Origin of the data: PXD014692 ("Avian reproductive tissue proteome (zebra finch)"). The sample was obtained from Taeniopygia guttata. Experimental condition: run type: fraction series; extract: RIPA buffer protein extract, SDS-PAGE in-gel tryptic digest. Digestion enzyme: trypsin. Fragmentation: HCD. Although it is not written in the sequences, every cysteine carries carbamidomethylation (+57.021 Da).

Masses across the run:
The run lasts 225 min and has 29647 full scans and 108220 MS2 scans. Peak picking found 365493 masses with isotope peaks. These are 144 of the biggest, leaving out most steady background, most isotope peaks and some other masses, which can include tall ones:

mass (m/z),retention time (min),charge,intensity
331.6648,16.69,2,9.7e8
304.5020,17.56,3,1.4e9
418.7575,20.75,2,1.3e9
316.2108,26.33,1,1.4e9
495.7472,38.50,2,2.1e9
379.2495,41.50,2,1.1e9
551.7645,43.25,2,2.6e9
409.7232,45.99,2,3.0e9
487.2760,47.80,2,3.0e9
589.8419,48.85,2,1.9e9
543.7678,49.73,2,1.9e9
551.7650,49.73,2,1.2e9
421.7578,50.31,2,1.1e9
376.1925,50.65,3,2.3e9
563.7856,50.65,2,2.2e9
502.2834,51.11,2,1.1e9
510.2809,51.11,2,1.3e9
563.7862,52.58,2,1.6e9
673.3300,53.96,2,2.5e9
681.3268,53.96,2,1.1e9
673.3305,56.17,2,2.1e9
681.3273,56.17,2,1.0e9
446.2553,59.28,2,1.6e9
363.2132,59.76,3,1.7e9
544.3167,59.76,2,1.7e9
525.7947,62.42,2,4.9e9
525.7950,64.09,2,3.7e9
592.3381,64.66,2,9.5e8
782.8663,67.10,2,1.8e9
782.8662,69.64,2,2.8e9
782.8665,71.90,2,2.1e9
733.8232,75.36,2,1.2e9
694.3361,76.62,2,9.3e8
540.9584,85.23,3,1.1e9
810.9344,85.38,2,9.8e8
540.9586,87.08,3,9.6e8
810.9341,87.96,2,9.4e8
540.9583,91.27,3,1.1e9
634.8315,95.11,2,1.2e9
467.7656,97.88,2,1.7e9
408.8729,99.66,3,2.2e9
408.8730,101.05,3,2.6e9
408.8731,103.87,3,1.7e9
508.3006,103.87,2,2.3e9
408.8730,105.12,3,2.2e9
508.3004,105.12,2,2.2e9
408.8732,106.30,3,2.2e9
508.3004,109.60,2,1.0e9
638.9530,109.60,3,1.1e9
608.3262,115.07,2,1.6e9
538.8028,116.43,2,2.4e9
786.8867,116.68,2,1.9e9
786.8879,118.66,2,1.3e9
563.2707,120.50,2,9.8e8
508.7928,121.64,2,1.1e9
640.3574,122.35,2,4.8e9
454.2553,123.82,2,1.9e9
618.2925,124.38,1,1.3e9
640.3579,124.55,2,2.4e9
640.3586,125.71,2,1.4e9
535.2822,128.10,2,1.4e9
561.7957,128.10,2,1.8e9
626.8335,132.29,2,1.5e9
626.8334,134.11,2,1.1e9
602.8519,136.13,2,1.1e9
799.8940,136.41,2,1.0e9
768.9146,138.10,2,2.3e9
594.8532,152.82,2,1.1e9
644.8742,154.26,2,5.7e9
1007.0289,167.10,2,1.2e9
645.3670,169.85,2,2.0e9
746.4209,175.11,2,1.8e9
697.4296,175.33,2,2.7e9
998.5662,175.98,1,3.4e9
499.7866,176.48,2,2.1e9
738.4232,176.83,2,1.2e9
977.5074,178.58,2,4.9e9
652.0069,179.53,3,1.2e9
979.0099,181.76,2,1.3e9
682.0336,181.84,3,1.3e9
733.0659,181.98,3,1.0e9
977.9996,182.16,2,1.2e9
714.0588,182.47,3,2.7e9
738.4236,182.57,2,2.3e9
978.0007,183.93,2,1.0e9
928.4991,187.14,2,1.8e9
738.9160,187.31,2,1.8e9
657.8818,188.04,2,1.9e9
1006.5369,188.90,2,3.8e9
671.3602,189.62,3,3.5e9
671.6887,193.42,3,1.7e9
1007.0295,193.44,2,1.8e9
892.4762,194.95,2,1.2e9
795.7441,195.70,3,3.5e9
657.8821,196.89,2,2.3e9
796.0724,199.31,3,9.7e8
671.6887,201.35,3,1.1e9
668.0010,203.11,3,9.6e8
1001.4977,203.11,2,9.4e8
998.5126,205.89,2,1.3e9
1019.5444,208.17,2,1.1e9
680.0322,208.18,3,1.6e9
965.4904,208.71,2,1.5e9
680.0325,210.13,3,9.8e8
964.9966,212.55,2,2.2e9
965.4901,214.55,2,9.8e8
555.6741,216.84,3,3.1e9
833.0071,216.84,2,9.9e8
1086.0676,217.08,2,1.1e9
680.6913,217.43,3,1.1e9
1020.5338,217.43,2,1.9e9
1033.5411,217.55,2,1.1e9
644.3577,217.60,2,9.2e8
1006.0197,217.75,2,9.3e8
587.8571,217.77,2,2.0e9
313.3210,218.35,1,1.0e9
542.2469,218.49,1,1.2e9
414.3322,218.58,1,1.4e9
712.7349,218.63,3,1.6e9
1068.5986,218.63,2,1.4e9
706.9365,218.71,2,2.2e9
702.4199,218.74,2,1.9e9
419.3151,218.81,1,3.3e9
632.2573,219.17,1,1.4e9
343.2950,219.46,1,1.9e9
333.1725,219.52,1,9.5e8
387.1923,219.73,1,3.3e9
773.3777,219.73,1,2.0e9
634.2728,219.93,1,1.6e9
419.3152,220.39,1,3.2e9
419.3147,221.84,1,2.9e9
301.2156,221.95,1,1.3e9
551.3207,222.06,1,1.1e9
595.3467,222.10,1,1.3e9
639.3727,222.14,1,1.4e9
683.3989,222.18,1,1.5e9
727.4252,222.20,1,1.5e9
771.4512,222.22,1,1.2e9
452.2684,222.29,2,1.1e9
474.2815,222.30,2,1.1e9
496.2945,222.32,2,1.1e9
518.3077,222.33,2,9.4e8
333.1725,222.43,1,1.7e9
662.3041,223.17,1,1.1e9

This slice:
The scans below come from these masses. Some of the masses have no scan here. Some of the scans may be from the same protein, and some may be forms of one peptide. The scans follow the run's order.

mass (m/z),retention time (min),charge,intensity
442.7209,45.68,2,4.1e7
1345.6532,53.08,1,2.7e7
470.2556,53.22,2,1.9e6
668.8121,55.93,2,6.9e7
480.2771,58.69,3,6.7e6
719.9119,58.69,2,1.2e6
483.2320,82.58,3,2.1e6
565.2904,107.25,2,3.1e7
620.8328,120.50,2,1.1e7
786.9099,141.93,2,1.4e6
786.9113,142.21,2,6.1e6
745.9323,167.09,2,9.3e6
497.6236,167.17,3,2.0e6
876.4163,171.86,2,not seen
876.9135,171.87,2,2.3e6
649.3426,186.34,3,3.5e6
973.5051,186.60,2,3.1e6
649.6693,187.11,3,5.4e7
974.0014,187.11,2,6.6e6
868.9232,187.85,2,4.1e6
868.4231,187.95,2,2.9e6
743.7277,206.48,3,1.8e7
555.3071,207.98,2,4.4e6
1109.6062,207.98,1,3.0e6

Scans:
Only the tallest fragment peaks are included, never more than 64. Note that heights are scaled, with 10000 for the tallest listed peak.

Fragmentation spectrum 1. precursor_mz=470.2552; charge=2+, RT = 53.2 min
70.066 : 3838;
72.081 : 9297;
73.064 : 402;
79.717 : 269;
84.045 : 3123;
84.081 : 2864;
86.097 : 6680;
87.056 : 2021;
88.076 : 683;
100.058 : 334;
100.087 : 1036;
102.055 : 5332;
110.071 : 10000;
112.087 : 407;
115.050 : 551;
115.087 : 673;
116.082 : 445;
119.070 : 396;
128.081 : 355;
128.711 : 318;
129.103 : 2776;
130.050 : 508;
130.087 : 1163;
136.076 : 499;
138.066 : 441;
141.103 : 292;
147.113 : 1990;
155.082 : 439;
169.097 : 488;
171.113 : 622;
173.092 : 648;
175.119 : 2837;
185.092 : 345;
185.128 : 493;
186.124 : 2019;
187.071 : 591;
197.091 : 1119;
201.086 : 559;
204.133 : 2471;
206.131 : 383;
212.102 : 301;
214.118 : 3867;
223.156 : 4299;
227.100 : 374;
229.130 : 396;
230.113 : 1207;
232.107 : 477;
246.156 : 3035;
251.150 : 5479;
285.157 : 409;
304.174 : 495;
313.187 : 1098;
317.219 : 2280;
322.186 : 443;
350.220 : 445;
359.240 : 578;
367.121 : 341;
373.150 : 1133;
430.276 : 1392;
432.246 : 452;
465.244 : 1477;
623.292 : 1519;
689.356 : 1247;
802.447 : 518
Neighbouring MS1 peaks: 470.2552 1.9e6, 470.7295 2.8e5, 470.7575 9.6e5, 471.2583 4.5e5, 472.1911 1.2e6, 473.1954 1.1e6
Best match: HLAWDLGK
ID confidence: near certain, 99%
Protein: Succinate dehydrogenase cytochrome b560 subunit, mitochondrial (SDHC, A0A674GAV5)
Interpreted peaks: {"147.113": "y1", "204.133": "y2", "317.219": "y3", "432.246": "y4", "689.356": "y6", "802.447": "y7", "251.150": "b2", "322.186": "b3", "623.292": "b5", "129.103": "y1-18", "130.087": "y1-17", "186.124": "y2-18", "304.174": "b3-18", "223.156": "a2", "373.150": "AWD internal", "84.081": "K-17 immonium", "86.097": "L/I immonium", "110.071": "H immonium"}

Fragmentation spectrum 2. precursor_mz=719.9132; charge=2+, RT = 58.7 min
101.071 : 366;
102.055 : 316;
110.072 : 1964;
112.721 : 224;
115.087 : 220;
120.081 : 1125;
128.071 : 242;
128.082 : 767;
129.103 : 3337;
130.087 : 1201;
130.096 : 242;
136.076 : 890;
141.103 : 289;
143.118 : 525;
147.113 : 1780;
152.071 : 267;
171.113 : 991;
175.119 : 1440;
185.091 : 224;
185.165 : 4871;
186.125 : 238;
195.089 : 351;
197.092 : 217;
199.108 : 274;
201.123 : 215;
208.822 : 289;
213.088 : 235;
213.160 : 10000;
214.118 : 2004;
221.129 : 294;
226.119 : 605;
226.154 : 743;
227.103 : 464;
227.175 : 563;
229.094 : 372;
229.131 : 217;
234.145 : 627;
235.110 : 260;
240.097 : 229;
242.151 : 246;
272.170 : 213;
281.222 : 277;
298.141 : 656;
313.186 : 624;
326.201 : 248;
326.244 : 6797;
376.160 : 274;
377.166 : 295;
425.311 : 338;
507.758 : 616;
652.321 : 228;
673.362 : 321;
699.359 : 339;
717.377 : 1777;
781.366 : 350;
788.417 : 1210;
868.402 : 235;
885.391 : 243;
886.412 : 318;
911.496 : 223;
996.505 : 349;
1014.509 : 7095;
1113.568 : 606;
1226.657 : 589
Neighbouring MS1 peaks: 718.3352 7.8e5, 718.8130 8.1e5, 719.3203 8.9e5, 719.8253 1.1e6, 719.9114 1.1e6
Best match: VILVPEAPKEESK
ID confidence: near certain, 99%
Protein: Vesicle amine transport 1 (VAT1, A0A674GUJ8)
Interpreted peaks: {"147.113": "y1", "234.145": "y2", "717.377": "y6", "788.417": "y7", "1014.509": "y9", "507.758": "y9^2+", "1113.568": "y10", "1226.657": "y11", "213.160": "b2", "326.244": "b3", "425.311": "b4", "129.103": "y1-18", "130.087": "y1-17", "996.505": "y9-18", "185.165": "a2", "199.108": "PE-28 internal", "226.154": "PK internal", "227.103": "PE internal", "227.175": "IL internal", "298.141": "PEA internal", "102.055": "E immonium"}

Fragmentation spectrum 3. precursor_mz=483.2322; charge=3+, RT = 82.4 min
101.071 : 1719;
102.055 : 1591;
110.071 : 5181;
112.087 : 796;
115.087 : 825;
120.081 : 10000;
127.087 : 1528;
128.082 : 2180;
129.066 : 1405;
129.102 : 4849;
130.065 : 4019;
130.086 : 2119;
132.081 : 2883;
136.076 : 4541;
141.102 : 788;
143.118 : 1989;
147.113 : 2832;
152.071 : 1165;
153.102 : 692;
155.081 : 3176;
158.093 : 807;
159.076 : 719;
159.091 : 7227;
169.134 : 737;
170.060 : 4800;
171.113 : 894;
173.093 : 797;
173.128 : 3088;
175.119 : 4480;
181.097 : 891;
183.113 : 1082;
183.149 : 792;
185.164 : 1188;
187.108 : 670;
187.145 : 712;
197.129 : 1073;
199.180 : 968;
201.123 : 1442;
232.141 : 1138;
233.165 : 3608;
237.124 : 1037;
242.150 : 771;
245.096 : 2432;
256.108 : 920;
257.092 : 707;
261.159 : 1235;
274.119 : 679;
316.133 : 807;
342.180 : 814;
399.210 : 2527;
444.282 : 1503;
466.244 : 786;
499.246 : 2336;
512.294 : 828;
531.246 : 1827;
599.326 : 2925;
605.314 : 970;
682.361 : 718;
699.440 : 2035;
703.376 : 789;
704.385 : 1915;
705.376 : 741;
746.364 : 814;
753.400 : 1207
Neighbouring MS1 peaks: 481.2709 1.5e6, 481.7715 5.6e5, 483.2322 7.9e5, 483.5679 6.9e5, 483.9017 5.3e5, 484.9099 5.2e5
Best match: WSLPM[Oxidation]AM[Oxidation]SISHR
ID confidence: near certain, 99%
Protein: Succinate dehydrogenase cytochrome b560 subunit, mitochondrial (SDHC, A0A674GAV5)
Interpreted peaks: {"175.119": "y1", "399.210": "y3", "512.294": "y4", "599.326": "y5", "746.364": "y6", "531.246": "y9^2+", "274.119": "b2", "158.093": "y1-17", "682.361": "y6-64", "753.400": "y7-64", "499.246": "y9-64^2+", "256.108": "b2-18", "466.244": "b4-18", "316.133": "PM[Oxidation]A internal", "110.071": "H immonium", "112.087": "R-17 immonium", "159.091": "W immonium"}

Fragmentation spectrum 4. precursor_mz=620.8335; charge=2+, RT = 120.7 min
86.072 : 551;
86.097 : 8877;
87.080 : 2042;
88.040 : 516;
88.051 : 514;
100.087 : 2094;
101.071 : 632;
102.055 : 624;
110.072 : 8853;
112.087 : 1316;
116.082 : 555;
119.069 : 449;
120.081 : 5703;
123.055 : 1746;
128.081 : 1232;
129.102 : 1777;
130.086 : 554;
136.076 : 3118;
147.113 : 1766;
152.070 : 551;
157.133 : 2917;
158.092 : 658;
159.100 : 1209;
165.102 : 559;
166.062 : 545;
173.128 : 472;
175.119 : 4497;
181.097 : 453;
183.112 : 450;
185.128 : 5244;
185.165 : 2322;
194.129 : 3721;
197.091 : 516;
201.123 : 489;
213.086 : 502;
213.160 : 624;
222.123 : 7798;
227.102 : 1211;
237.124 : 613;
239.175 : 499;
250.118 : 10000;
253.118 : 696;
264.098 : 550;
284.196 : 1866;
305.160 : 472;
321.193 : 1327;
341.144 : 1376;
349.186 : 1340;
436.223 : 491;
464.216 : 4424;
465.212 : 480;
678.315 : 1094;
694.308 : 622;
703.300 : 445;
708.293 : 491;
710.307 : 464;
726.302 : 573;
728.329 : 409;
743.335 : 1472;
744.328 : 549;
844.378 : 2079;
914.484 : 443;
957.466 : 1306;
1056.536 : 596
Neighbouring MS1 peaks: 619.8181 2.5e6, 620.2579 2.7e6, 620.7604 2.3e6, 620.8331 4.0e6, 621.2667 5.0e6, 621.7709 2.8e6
Best match: ALVLTGFGGYDK
ID confidence: very likely, 90%
Protein: Vesicle amine transport 1 (VAT1, A0A674GUJ8)
Interpreted peaks: {"147.113": "y1", "743.335": "y7", "844.378": "y8", "957.466": "y9", "1056.536": "y10", "185.128": "b2", "284.196": "b3", "129.102": "y1-18", "130.086": "y1-17", "464.216": "y4-18", "726.302": "y7-17", "157.133": "a2", "86.097": "L/I immonium", "88.040": "D immonium", "120.081": "F immonium", "136.076": "Y immonium"}

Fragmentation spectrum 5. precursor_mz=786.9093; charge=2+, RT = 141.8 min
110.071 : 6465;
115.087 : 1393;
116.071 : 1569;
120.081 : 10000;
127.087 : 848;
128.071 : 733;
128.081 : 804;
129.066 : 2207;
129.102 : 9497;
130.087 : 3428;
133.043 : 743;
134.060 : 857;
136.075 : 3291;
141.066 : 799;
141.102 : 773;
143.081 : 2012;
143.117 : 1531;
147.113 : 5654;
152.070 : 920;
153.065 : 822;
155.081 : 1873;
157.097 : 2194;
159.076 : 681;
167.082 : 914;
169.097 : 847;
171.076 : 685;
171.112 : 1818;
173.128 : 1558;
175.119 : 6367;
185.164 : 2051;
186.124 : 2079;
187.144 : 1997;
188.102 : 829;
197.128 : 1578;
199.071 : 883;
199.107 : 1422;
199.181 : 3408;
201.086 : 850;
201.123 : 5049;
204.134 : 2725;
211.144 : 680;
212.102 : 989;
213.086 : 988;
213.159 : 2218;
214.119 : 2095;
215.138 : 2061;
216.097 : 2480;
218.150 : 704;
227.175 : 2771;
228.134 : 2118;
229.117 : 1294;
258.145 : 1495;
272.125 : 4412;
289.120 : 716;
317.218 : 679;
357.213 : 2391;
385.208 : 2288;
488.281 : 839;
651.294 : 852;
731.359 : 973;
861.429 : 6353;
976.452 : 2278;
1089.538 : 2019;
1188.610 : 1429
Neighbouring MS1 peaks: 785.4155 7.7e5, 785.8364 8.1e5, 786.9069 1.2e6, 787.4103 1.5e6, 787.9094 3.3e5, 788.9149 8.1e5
Best match: GVDIVLDPLGGSDTSK
ID confidence: near certain, 99%
Protein: Vesicle amine transport 1 (VAT1, A0A674GUJ8)
Interpreted peaks: {"147.113": "y1", "651.294": "y7", "861.429": "y9", "976.452": "y10", "1089.538": "y11", "1188.610": "y12", "157.097": "b2", "272.125": "b3", "385.208": "b4", "130.087": "y1-17", "129.102": "a2", "357.213": "a4", "228.134": "LGG internal"}

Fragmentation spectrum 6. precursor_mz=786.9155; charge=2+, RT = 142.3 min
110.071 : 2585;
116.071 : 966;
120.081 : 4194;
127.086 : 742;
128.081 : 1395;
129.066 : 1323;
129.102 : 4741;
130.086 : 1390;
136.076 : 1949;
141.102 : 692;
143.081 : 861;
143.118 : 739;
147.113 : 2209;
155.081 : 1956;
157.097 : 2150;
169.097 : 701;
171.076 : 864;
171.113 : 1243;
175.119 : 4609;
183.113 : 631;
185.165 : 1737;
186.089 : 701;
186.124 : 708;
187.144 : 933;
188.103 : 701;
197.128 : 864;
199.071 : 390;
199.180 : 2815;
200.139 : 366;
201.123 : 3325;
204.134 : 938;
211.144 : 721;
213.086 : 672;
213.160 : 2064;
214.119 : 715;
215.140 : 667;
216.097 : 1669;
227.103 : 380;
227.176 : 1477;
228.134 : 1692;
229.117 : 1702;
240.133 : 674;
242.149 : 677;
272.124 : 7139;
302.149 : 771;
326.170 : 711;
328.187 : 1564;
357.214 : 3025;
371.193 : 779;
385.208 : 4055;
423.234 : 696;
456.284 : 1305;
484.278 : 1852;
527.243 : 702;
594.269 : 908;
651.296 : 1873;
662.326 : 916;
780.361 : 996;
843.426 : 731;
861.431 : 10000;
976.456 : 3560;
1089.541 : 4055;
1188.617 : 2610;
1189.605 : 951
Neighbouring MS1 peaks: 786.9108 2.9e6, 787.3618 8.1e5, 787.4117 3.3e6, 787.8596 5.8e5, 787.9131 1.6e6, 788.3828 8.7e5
Same precursor as scan 5. The peaks in common include that scan's b3, b4, y1, y7, y9, y10, y11 and y12.
Best match: GVDIVLDPLGGSDTSK
ID confidence: very likely, 90%
Protein: Vesicle amine transport 1 (VAT1, A0A674GUJ8)
Interpreted peaks: {"147.113": "y1", "594.269": "y6", "651.296": "y7", "861.431": "y9", "976.456": "y10", "1089.541": "y11", "1188.617": "y12", "157.097": "b2", "272.124": "b3", "385.208": "b4", "484.278": "b5", "130.086": "y1-17", "843.426": "y9-18", "129.102": "a2", "357.214": "a4", "456.284": "a5", "143.118": "LG-28 internal", "171.113": "LG internal", "185.165": "IV-28 internal", "201.123": "DI-28 internal", "211.144": "PL internal", "213.086": "DP internal", "213.160": "IV internal", "228.134": "LGG internal", "229.117": "DI internal", "326.170": "LDP internal", "328.187": "VDI internal", "527.243": "PLGGSD internal"}

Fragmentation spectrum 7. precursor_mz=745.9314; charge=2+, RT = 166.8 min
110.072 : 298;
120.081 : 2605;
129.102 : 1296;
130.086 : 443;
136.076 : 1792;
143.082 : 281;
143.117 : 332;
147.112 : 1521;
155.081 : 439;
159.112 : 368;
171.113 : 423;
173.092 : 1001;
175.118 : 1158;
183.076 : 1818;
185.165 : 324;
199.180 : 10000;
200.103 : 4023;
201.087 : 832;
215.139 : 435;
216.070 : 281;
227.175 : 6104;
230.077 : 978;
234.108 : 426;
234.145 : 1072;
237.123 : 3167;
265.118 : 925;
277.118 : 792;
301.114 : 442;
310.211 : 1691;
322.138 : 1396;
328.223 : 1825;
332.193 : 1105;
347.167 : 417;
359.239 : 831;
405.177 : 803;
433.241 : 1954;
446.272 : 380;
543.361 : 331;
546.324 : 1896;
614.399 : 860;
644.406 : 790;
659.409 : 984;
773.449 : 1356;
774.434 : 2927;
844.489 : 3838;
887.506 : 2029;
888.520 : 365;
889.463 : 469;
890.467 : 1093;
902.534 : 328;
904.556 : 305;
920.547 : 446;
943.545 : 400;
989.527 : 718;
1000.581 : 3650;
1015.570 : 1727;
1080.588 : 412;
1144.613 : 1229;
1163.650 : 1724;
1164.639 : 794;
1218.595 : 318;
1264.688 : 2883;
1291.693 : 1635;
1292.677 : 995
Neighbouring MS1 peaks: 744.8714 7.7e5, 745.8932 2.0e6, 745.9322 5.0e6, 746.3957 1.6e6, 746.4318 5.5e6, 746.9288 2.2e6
Best match: LITYGVANLLTGQK
ID confidence: near certain, 99%
Protein: Vesicle amine transport 1 (VAT1, A0A674GUJ8)
Interpreted peaks: {"147.112": "y1", "332.193": "y3", "433.241": "y4", "546.324": "y5", "659.409": "y6", "773.449": "y7", "844.489": "y8", "1000.581": "y10", "1163.650": "y11", "1264.688": "y12", "227.175": "b2", "328.223": "b3", "129.102": "y1-18", "130.086": "y1-17", "310.211": "b3-18", "199.180": "a2", "143.117": "VA-28 internal", "171.113": "VA internal", "215.139": "IT internal", "237.123": "TY-28 internal", "265.118": "TY internal", "322.138": "TYG internal", "136.076": "Y immonium"}
Probably mixed in: AQFEQLCAALLAR/2 at m/z 745.89, with y1 175.118, b2 200.103, y3 359.239, y5 543.361, y6 614.399, y7 774.434, y9 1015.570, y10 1144.613

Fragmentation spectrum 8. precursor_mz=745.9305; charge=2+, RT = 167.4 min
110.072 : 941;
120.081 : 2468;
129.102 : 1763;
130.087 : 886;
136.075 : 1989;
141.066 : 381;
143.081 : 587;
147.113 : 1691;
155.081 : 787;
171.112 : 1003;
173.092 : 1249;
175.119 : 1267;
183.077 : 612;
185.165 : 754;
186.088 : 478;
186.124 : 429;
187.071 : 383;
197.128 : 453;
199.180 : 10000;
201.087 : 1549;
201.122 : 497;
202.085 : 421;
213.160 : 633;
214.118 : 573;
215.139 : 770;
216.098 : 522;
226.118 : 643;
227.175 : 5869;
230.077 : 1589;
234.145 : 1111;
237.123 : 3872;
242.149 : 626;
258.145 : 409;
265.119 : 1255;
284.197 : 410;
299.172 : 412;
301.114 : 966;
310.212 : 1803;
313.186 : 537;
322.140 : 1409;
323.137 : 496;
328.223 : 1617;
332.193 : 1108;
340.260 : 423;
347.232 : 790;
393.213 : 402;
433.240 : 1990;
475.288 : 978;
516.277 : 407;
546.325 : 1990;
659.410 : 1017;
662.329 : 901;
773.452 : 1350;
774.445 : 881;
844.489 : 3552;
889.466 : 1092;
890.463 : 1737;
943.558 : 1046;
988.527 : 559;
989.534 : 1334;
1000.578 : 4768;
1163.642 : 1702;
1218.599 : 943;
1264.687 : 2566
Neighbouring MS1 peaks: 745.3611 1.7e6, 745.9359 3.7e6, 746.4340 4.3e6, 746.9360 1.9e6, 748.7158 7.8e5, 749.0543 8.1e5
The same precursor as scan 7. Recurring here: that scan's y4, y5, y6, y7, y8, y10, y11 and y12.
Best match: LITYGVANLLTGQK
ID confidence: near certain, 99%
Protein: Vesicle amine transport 1 (VAT1, A0A674GUJ8)
Interpreted peaks: {"147.113": "y1", "332.193": "y3", "433.240": "y4", "546.325": "y5", "659.410": "y6", "773.452": "y7", "844.489": "y8", "943.558": "y9", "1000.578": "y10", "1163.642": "y11", "1264.687": "y12", "227.175": "b2", "328.223": "b3", "129.102": "y1-18", "130.087": "y1-17", "258.145": "y2-17", "310.212": "b3-18", "199.180": "a2", "171.112": "VA internal", "186.088": "AN internal", "197.128": "IT-18 internal", "215.139": "IT internal", "237.123": "TY-28 internal", "265.119": "TY internal", "299.172": "ANL internal", "322.140": "TYG internal", "136.075": "Y immonium"}

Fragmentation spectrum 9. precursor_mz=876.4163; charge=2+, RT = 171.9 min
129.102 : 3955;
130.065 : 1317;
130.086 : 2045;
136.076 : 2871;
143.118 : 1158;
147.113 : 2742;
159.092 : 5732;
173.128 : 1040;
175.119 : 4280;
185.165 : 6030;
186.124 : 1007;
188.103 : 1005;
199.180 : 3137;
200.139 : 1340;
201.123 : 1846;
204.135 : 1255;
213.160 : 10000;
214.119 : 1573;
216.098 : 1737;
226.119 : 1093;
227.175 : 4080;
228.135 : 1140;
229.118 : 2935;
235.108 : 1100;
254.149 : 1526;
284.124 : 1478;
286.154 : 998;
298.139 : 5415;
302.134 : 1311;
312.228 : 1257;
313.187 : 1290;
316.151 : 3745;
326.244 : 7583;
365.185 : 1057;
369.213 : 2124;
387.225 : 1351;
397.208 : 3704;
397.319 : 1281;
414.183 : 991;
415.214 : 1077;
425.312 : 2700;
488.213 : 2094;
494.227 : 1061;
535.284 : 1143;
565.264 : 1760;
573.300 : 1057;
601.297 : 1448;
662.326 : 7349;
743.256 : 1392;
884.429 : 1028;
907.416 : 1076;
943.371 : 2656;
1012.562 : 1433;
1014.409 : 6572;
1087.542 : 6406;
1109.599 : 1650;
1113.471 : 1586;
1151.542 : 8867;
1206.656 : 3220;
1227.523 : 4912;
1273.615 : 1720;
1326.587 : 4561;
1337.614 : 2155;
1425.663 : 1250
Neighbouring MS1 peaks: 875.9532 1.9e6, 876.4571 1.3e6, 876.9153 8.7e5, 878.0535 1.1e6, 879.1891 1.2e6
Best match: IDSVWPFDQVAEAM[Oxidation]K
ID confidence: near certain, 99%
Protein: Vesicle amine transport 1 (VAT1, A0A674GUJ8)
Interpreted peaks: {"147.113": "y1", "365.185": "y3", "494.227": "y4", "565.264": "y5", "907.416": "y8", "1151.542": "y10", "1337.614": "y11", "229.118": "b2", "316.151": "b3", "415.214": "b4", "601.297": "b5", "129.102": "y1-18", "130.086": "y1-17", "1087.542": "y10-64", "1273.615": "y11-64", "298.139": "b3-18", "397.208": "b4-18", "201.123": "a2", "387.225": "a4", "573.300": "a5", "284.124": "DSV-18 internal", "302.134": "DSV internal", "488.213": "DSVW internal", "159.092": "W immonium"}

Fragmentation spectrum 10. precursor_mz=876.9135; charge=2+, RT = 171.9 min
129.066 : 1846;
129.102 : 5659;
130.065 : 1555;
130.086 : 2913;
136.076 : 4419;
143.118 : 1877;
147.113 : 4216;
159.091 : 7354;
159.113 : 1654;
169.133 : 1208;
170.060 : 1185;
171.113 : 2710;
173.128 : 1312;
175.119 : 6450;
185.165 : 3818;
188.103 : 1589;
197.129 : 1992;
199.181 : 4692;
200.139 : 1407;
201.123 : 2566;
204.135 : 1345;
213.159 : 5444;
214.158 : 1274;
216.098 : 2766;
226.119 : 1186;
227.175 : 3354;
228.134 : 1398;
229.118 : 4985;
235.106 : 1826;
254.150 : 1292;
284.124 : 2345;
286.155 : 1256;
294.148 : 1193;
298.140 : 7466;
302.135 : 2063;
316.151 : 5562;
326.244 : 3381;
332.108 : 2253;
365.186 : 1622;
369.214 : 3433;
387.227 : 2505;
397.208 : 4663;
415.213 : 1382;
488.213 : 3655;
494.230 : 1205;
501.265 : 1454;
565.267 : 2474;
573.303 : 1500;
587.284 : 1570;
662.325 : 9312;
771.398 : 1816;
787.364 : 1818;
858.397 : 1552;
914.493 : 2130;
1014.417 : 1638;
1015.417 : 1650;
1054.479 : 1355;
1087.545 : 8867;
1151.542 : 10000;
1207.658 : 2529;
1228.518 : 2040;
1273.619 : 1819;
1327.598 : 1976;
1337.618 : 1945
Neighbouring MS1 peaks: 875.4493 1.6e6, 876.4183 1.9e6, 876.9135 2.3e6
Best match: IDSVWPFDQVAEAM[Oxidation]K with an M+1 precursor
ID confidence: very likely, 90%
Protein: Vesicle amine transport 1 (VAT1, A0A674GUJ8)
Interpreted peaks: {"147.113": "y1", "294.148": "y2", "365.186": "y3", "494.230": "y4", "565.267": "y5", "1054.479": "y9", "1151.542": "y10", "1337.618": "y11", "229.118": "b2", "316.151": "b3", "129.102": "y1-18", "130.086": "y1-17", "501.265": "y5-64", "1087.545": "y10-64", "1273.619": "y11-64", "298.140": "b3-18", "397.208": "b4-18", "201.123": "a2", "284.124": "DSV-18 internal", "302.135": "DSV internal", "488.213": "DSVW internal", "587.284": "PFDQV internal", "159.091": "W immonium"}

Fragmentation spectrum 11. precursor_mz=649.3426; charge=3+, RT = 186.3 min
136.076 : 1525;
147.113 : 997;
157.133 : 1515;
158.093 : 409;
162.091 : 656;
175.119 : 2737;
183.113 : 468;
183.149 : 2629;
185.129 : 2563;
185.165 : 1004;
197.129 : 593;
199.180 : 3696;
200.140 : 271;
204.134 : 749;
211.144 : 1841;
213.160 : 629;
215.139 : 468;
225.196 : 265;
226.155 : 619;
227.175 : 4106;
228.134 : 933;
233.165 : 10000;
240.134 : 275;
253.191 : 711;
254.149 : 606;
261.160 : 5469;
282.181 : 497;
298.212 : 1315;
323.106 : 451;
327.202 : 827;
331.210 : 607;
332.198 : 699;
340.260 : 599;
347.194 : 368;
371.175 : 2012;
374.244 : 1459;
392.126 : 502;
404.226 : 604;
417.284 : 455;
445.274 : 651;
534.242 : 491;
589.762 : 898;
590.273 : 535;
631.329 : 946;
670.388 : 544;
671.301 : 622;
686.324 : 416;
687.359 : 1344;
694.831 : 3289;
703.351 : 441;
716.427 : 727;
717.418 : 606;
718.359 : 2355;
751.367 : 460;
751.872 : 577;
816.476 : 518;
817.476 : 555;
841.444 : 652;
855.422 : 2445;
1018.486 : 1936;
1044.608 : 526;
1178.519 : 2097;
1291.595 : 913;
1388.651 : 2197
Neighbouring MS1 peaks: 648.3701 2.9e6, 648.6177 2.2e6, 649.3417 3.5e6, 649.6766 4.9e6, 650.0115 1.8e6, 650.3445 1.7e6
Best match: FLLALPLCYHSWNGVR
ID confidence: near certain, 99%
Protein: Succinate dehydrogenase cytochrome b560 subunit, mitochondrial (SDHC, A0A674GAV5)
Interpreted peaks: {"175.119": "y1", "331.210": "y3", "631.329": "y5", "718.359": "y6", "855.422": "y7", "1018.486": "y8", "1178.519": "y9", "589.762": "y9^2+", "1291.595": "y10", "1388.651": "y11", "694.831": "y11^2+", "751.367": "y12^2+", "261.160": "b2", "374.244": "b3", "158.093": "y1-17", "686.324": "y11-17^2+", "233.165": "a2", "157.133": "LA-28 internal", "183.149": "LP-28 internal", "185.129": "LA internal", "199.180": "LL-28 internal", "211.144": "LP internal", "227.175": "LL internal", "282.181": "ALP internal", "298.212": "LLA internal", "371.175": "PLC internal", "534.242": "PLCY internal", "671.301": "PLCYH internal", "136.076": "Y immonium", "751.872": "y12^2+ M+1"}

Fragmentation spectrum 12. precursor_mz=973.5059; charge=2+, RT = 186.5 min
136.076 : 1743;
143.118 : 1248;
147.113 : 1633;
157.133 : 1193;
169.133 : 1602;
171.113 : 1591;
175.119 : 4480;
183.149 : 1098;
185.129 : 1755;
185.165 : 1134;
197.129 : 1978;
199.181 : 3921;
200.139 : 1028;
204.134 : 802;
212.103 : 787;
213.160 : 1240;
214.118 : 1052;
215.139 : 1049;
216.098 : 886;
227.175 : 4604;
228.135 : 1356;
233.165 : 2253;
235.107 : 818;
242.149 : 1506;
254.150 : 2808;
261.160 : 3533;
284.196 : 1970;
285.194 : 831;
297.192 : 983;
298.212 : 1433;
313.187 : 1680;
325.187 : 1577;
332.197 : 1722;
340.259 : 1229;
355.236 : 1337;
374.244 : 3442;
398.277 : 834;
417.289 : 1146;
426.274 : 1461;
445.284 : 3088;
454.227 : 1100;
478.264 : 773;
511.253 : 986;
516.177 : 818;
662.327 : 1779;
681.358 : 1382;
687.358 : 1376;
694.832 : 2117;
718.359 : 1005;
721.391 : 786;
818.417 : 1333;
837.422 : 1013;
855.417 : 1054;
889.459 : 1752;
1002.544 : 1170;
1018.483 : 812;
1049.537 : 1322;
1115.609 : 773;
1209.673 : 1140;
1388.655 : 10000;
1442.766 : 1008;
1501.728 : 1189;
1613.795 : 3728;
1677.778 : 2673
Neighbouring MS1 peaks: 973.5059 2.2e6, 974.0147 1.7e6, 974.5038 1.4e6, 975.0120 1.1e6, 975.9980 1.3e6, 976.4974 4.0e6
Same neutral mass as scan 11, at another charge and at about the same time. The peaks in common include scan 11's b2, b3, y1, y6, y7, y8, y11 and y11^2+.
Best match: FLLALPLCYHSWNGVR
ID confidence: near certain, 99%
Protein: Succinate dehydrogenase cytochrome b560 subunit, mitochondrial (SDHC, A0A674GAV5)
Interpreted peaks: {"175.119": "y1", "718.359": "y6", "855.417": "y7", "1018.483": "y8", "1388.655": "y11", "694.832": "y11^2+", "1501.728": "y12", "261.160": "b2", "374.244": "b3", "445.284": "b4", "837.422": "y7-18", "233.165": "a2", "417.289": "a4", "298.212": "LLA internal", "136.076": "Y immonium"}

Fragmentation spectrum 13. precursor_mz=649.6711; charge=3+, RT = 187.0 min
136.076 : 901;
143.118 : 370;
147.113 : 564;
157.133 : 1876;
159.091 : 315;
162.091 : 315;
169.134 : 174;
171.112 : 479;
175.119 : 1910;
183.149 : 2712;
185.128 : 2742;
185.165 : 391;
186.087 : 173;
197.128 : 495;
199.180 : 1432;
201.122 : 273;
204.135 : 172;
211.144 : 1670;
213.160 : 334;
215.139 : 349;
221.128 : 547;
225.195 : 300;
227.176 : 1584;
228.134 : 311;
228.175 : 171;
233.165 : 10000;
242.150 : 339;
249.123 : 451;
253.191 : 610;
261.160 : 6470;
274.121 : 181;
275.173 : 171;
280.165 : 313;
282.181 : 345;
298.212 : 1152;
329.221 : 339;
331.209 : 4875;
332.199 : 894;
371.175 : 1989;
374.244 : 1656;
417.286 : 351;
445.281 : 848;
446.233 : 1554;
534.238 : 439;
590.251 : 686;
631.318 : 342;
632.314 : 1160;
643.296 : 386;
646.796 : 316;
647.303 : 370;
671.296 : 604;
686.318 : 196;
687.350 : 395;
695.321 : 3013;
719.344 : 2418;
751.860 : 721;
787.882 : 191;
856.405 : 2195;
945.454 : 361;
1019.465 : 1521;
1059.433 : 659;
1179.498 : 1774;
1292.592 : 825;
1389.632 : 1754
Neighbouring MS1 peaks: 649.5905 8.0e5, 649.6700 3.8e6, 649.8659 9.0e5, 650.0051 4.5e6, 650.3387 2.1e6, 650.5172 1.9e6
Against scan 11, this peptide measures about 0.99 Da heavier. Recurring here: that scan's b2, b3, y1 and y3. Shifted by that mass: that scan's y5 to 632.314, y6 to 719.344, y7 to 856.405, y8 to 1019.465, y9 to 1179.498.
Best match: FLLALPLCYHSWN[Deamidated]GVR
ID confidence: near certain, 98%
Protein: Succinate dehydrogenase cytochrome b560 subunit, mitochondrial (SDHC, A0A674GAV5)
Interpreted peaks: {"175.119": "y1", "331.209": "y3", "446.233": "y4", "632.314": "y5", "719.344": "y6", "856.405": "y7", "1019.465": "y8", "1179.498": "y9", "590.251": "y9^2+", "1292.592": "y10", "646.796": "y10^2+", "1389.632": "y11", "695.321": "y11^2+", "751.860": "y12^2+", "261.160": "b2", "374.244": "b3", "445.281": "b4", "686.318": "y11-18^2+", "233.165": "a2", "417.286": "a4", "157.133": "LA-28 internal", "183.149": "LP-28 internal", "185.128": "LA internal", "199.180": "LL-28 internal", "211.144": "LP internal", "227.176": "LL internal", "274.121": "LC internal", "282.181": "ALP internal", "298.212": "LLA internal", "371.175": "PLC internal", "534.238": "PLCY internal", "671.296": "PLCYH internal", "136.076": "Y immonium", "159.091": "W immonium", "647.303": "y10^2+ M+1"}

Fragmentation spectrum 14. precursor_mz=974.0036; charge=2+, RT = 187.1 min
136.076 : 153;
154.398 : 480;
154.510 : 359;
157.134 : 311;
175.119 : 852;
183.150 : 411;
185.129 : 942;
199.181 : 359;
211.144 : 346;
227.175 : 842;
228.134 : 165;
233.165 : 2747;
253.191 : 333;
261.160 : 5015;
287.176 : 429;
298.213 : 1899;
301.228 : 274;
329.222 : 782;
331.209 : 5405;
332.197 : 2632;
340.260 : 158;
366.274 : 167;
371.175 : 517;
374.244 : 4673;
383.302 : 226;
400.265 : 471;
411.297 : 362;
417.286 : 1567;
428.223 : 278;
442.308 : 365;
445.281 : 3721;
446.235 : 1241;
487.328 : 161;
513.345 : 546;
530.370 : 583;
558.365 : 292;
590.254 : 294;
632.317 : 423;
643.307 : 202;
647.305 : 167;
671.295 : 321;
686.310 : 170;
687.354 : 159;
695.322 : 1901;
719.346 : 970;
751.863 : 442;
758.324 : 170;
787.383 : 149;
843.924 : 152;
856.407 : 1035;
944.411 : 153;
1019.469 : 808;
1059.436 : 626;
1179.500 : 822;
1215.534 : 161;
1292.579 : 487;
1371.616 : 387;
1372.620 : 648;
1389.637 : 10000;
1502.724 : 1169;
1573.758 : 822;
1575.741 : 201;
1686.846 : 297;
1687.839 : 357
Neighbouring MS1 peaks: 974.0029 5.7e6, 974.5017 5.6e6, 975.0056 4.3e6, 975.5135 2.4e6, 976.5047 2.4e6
The same neutral mass as scan 13, in a different charge state and at about the same time. Recurring here: scan 13's y7, y8, y9, y9^2+, y10, y11, y11^2+ and y12^2+.
Best match: FLLALPLCYHSWN[Deamidated]GVR
ID confidence: near certain, 98%
Protein: Succinate dehydrogenase cytochrome b560 subunit, mitochondrial (SDHC, A0A674GAV5)
Interpreted peaks: {"175.119": "y1", "331.209": "y3", "446.235": "y4", "632.317": "y5", "719.346": "y6", "856.407": "y7", "1019.469": "y8", "1179.500": "y9", "590.254": "y9^2+", "1292.579": "y10", "1389.637": "y11", "695.322": "y11^2+", "1502.724": "y12", "751.863": "y12^2+", "1573.758": "y13", "787.383": "y13^2+", "1686.846": "y14", "843.924": "y14^2+", "261.160": "b2", "374.244": "b3", "445.281": "b4", "558.365": "b5", "428.223": "y4-18", "1371.616": "y11-18", "1372.620": "y11-17", "686.310": "y11-18^2+", "233.165": "a2", "417.286": "a4", "530.370": "a5", "157.134": "LA-28 internal", "183.150": "LP-28 internal", "185.129": "LA internal", "199.181": "LL-28 internal", "211.144": "LP internal", "227.175": "LL internal", "298.213": "LLA internal", "371.175": "PLC internal", "411.297": "LLAL internal", "671.295": "PLCYH internal", "758.324": "PLCYHS internal", "136.076": "Y immonium", "1687.839": "y14 M+1"}

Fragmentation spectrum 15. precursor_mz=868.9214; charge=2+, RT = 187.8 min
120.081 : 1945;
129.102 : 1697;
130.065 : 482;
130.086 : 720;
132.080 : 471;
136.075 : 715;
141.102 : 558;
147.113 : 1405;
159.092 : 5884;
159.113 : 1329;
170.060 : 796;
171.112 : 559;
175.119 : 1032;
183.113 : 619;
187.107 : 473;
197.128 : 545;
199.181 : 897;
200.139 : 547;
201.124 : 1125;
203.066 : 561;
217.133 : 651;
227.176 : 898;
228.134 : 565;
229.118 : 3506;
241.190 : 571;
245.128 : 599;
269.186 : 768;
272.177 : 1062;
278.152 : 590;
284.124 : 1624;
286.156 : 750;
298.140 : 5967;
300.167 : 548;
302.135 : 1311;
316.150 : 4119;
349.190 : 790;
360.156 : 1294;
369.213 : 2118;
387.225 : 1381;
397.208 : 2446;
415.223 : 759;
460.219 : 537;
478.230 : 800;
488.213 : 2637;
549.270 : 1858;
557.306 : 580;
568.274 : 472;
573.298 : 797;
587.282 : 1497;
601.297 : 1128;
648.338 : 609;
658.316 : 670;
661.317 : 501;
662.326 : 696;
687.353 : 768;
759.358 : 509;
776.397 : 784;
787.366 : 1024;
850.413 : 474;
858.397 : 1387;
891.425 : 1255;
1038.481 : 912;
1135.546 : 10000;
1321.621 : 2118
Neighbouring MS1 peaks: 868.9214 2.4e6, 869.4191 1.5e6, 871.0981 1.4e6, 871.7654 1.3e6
Best match: IDSVWPFDQVAEAMK with an M+1 precursor
ID confidence: near certain, 99%
Protein: Vesicle amine transport 1 (VAT1, A0A674GUJ8)
Interpreted peaks: {"147.113": "y1", "278.152": "y2", "349.190": "y3", "478.230": "y4", "549.270": "y5", "648.338": "y6", "776.397": "y7", "891.425": "y8", "1135.546": "y10", "568.274": "y10^2+", "1321.621": "y11", "661.317": "y11^2+", "229.118": "b2", "316.150": "b3", "415.223": "b4", "601.297": "b5", "129.102": "y1-18", "130.086": "y1-17", "460.219": "y4-18", "298.140": "b3-18", "397.208": "b4-18", "201.124": "a2", "387.225": "a4", "573.298": "a5", "159.113": "SV-28 internal", "171.112": "VA internal", "187.107": "SV internal", "200.139": "QV-28 internal", "203.066": "DS internal", "217.133": "PF-28 internal", "228.134": "QV internal", "245.128": "PF internal", "284.124": "DSV-18 internal", "286.156": "VW internal", "302.135": "DSV internal", "360.156": "PFD internal", "488.213": "DSVW internal", "587.282": "PFDQV internal", "658.316": "PFDQVA internal", "120.081": "F immonium", "159.092": "W immonium"}

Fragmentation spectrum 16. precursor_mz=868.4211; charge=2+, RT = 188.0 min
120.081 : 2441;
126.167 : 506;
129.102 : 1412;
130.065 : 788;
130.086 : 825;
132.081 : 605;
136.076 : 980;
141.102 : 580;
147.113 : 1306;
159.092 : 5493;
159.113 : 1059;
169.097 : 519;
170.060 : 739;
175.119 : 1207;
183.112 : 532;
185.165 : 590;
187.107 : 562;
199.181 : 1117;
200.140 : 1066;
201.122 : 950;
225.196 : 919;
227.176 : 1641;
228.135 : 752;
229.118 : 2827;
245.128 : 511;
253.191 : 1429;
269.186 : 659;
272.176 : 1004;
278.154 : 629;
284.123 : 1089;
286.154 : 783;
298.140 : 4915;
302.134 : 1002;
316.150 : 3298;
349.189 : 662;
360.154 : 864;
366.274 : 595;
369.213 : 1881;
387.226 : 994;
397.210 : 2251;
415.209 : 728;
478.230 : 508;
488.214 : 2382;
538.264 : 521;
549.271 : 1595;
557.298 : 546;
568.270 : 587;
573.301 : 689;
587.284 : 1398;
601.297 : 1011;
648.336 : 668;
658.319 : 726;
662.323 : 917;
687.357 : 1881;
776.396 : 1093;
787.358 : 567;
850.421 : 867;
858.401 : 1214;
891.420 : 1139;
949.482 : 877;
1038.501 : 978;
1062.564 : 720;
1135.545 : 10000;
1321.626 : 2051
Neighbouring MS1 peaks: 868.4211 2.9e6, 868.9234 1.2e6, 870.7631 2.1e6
Against scan 9, the neutral mass is about 15.99 Da lighter. Recurring here: scan 9's b2, b3, b5 and y1. Shifted by that mass: that scan's y3 to 349.189, y4 to 478.230, y5 to 549.271, y8 to 891.420, y10 to 1135.545.
Best match: IDSVWPFDQVAEAMK
ID confidence: near certain, 99%
Protein: Vesicle amine transport 1 (VAT1, A0A674GUJ8)
Interpreted peaks: {"147.113": "y1", "278.154": "y2", "349.189": "y3", "478.230": "y4", "549.271": "y5", "648.336": "y6", "776.396": "y7", "891.420": "y8", "1038.501": "y9", "1135.545": "y10", "568.270": "y10^2+", "1321.626": "y11", "229.118": "b2", "316.150": "b3", "601.297": "b5", "129.102": "y1-18", "130.086": "y1-17", "298.140": "b3-18", "397.210": "b4-18", "201.122": "a2", "573.301": "a5", "159.113": "SV-28 internal", "169.097": "SV-18 internal", "187.107": "SV internal", "200.140": "QV-28 internal", "228.135": "QV internal", "245.128": "PF internal", "284.123": "DSV-18 internal", "286.154": "VW internal", "302.134": "DSV internal", "360.154": "PFD internal", "488.214": "DSVW internal", "587.284": "PFDQV internal", "658.319": "PFDQVA internal", "120.081": "F immonium", "159.092": "W immonium"}

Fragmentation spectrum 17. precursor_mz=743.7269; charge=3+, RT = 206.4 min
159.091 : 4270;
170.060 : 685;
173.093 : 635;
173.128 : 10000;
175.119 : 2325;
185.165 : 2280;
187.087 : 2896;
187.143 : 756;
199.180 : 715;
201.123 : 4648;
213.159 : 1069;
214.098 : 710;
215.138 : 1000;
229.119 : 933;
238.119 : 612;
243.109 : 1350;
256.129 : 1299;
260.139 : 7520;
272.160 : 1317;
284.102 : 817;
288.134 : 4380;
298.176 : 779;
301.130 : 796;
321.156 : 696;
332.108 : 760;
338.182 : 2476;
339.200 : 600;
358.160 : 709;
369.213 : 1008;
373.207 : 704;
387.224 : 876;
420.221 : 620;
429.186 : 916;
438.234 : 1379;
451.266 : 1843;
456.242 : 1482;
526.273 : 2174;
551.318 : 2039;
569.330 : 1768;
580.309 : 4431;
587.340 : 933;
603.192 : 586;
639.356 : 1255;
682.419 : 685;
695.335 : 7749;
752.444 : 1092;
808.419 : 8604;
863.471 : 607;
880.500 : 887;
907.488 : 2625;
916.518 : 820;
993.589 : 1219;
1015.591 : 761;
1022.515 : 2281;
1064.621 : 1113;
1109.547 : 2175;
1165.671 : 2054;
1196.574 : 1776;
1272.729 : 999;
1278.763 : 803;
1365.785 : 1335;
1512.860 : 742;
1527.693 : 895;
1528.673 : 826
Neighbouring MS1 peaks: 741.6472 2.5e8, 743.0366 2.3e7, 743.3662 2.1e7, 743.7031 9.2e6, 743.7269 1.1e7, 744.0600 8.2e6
Best match: TWWNQFSITALQLLHQNK with an M+1 precursor
ID confidence: very likely, 95%
Protein: Vesicle amine transport 1 (VAT1, A0A674GUJ8)
Interpreted peaks: {"526.273": "y4", "639.356": "y5", "752.444": "y6", "880.500": "y7", "993.589": "y8", "1064.621": "y9", "1165.671": "y10", "1278.763": "y11", "1365.785": "y12", "1512.860": "y13", "288.134": "b2", "863.471": "y7-17", "260.139": "a2", "373.207": "SITA internal", "429.186": "WNQ internal", "159.091": "W immonium"}

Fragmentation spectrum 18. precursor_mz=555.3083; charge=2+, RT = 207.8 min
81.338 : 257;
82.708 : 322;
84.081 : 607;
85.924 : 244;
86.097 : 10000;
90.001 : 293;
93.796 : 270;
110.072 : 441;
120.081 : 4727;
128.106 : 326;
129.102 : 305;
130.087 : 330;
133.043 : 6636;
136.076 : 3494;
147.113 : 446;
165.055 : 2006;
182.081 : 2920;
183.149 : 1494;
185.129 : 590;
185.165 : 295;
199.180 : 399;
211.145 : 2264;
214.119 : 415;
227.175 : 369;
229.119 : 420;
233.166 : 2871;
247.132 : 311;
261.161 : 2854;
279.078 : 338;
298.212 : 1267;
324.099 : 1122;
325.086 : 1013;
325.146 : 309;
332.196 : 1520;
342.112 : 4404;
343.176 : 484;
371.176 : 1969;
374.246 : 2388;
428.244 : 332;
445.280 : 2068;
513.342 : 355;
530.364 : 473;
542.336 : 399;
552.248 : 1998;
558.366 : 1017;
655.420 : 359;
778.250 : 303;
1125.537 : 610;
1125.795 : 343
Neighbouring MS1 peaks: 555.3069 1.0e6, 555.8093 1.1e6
Against scan 12, the neutral mass is about 836.40 Da lighter. Recurring here: that scan's b2, b3 and b4. Shifted by that mass: that scan's y8 to 182.081 (y1 here), y11 to 552.248 (y4 here).
Best match: FLLALPLCY
ID confidence: near certain, 99%
Protein: Succinate dehydrogenase cytochrome b560 subunit, mitochondrial (SDHC, A0A674GAV5)
Interpreted peaks: {"182.081": "y1", "342.112": "y2", "552.248": "y4", "261.161": "b2", "374.246": "b3", "445.280": "b4", "558.366": "b5", "655.420": "b6", "324.099": "y2-18", "233.166": "a2", "183.149": "LP-28 internal", "185.129": "LA internal", "199.180": "LL-28 internal", "211.145": "LP internal", "227.175": "LL internal", "298.212": "LLA internal", "371.176": "PLC internal", "86.097": "L/I immonium", "120.081": "F immonium", "133.043": "C(cam) immonium", "136.076": "Y immonium"}

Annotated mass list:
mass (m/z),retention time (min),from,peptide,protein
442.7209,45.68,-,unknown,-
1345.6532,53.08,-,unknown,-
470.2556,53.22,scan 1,HLAWDLGK,SDHC
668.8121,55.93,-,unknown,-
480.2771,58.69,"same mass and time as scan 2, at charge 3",VILVPEAPKEESK,VAT1
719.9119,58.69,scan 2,VILVPEAPKEESK,VAT1
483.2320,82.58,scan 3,WSLPM[Oxidation]AM[Oxidation]SISHR,SDHC
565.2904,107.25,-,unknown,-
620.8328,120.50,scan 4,ALVLTGFGGYDK,VAT1
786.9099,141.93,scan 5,GVDIVLDPLGGSDTSK,VAT1
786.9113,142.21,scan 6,GVDIVLDPLGGSDTSK,VAT1
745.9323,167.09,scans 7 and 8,LITYGVANLLTGQK,VAT1
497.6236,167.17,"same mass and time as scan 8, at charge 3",LITYGVANLLTGQK,VAT1
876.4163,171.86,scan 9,IDSVWPFDQVAEAM[Oxidation]K,VAT1
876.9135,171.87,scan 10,IDSVWPFDQVAEAM[Oxidation]K with an M+1 precursor,VAT1
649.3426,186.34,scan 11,FLLALPLCYHSWNGVR,SDHC
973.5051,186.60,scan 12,FLLALPLCYHSWNGVR,SDHC
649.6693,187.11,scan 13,FLLALPLCYHSWN[Deamidated]GVR,SDHC
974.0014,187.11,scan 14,FLLALPLCYHSWN[Deamidated]GVR,SDHC
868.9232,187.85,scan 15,IDSVWPFDQVAEAMK with an M+1 precursor,VAT1
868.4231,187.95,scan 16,IDSVWPFDQVAEAMK,VAT1
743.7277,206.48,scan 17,TWWNQFSITALQLLHQNK with an M+1 precursor,VAT1
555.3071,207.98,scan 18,FLLALPLCY,SDHC
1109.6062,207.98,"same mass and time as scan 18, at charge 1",FLLALPLCY,SDHC

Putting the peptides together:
- Scans 1, 3, 11, 12, 13, 14 and 18: 4 peptides of Succinate dehydrogenase cytochrome b560 subunit, mitochondrial (SDHC, A0A674GAV5). These scans cover residues 276-287 and 333-356 of its 384 residues.
- Scans 2, 4, 5, 6, 7, 8, 9, 10, 15, 16 and 17: 6 peptides of Vesicle amine transport 1 (VAT1, A0A674GUJ8). These scans cover residues 66-77, 270-285, 296-309, 318-335, 372-386 and 397-409 of its 413 residues.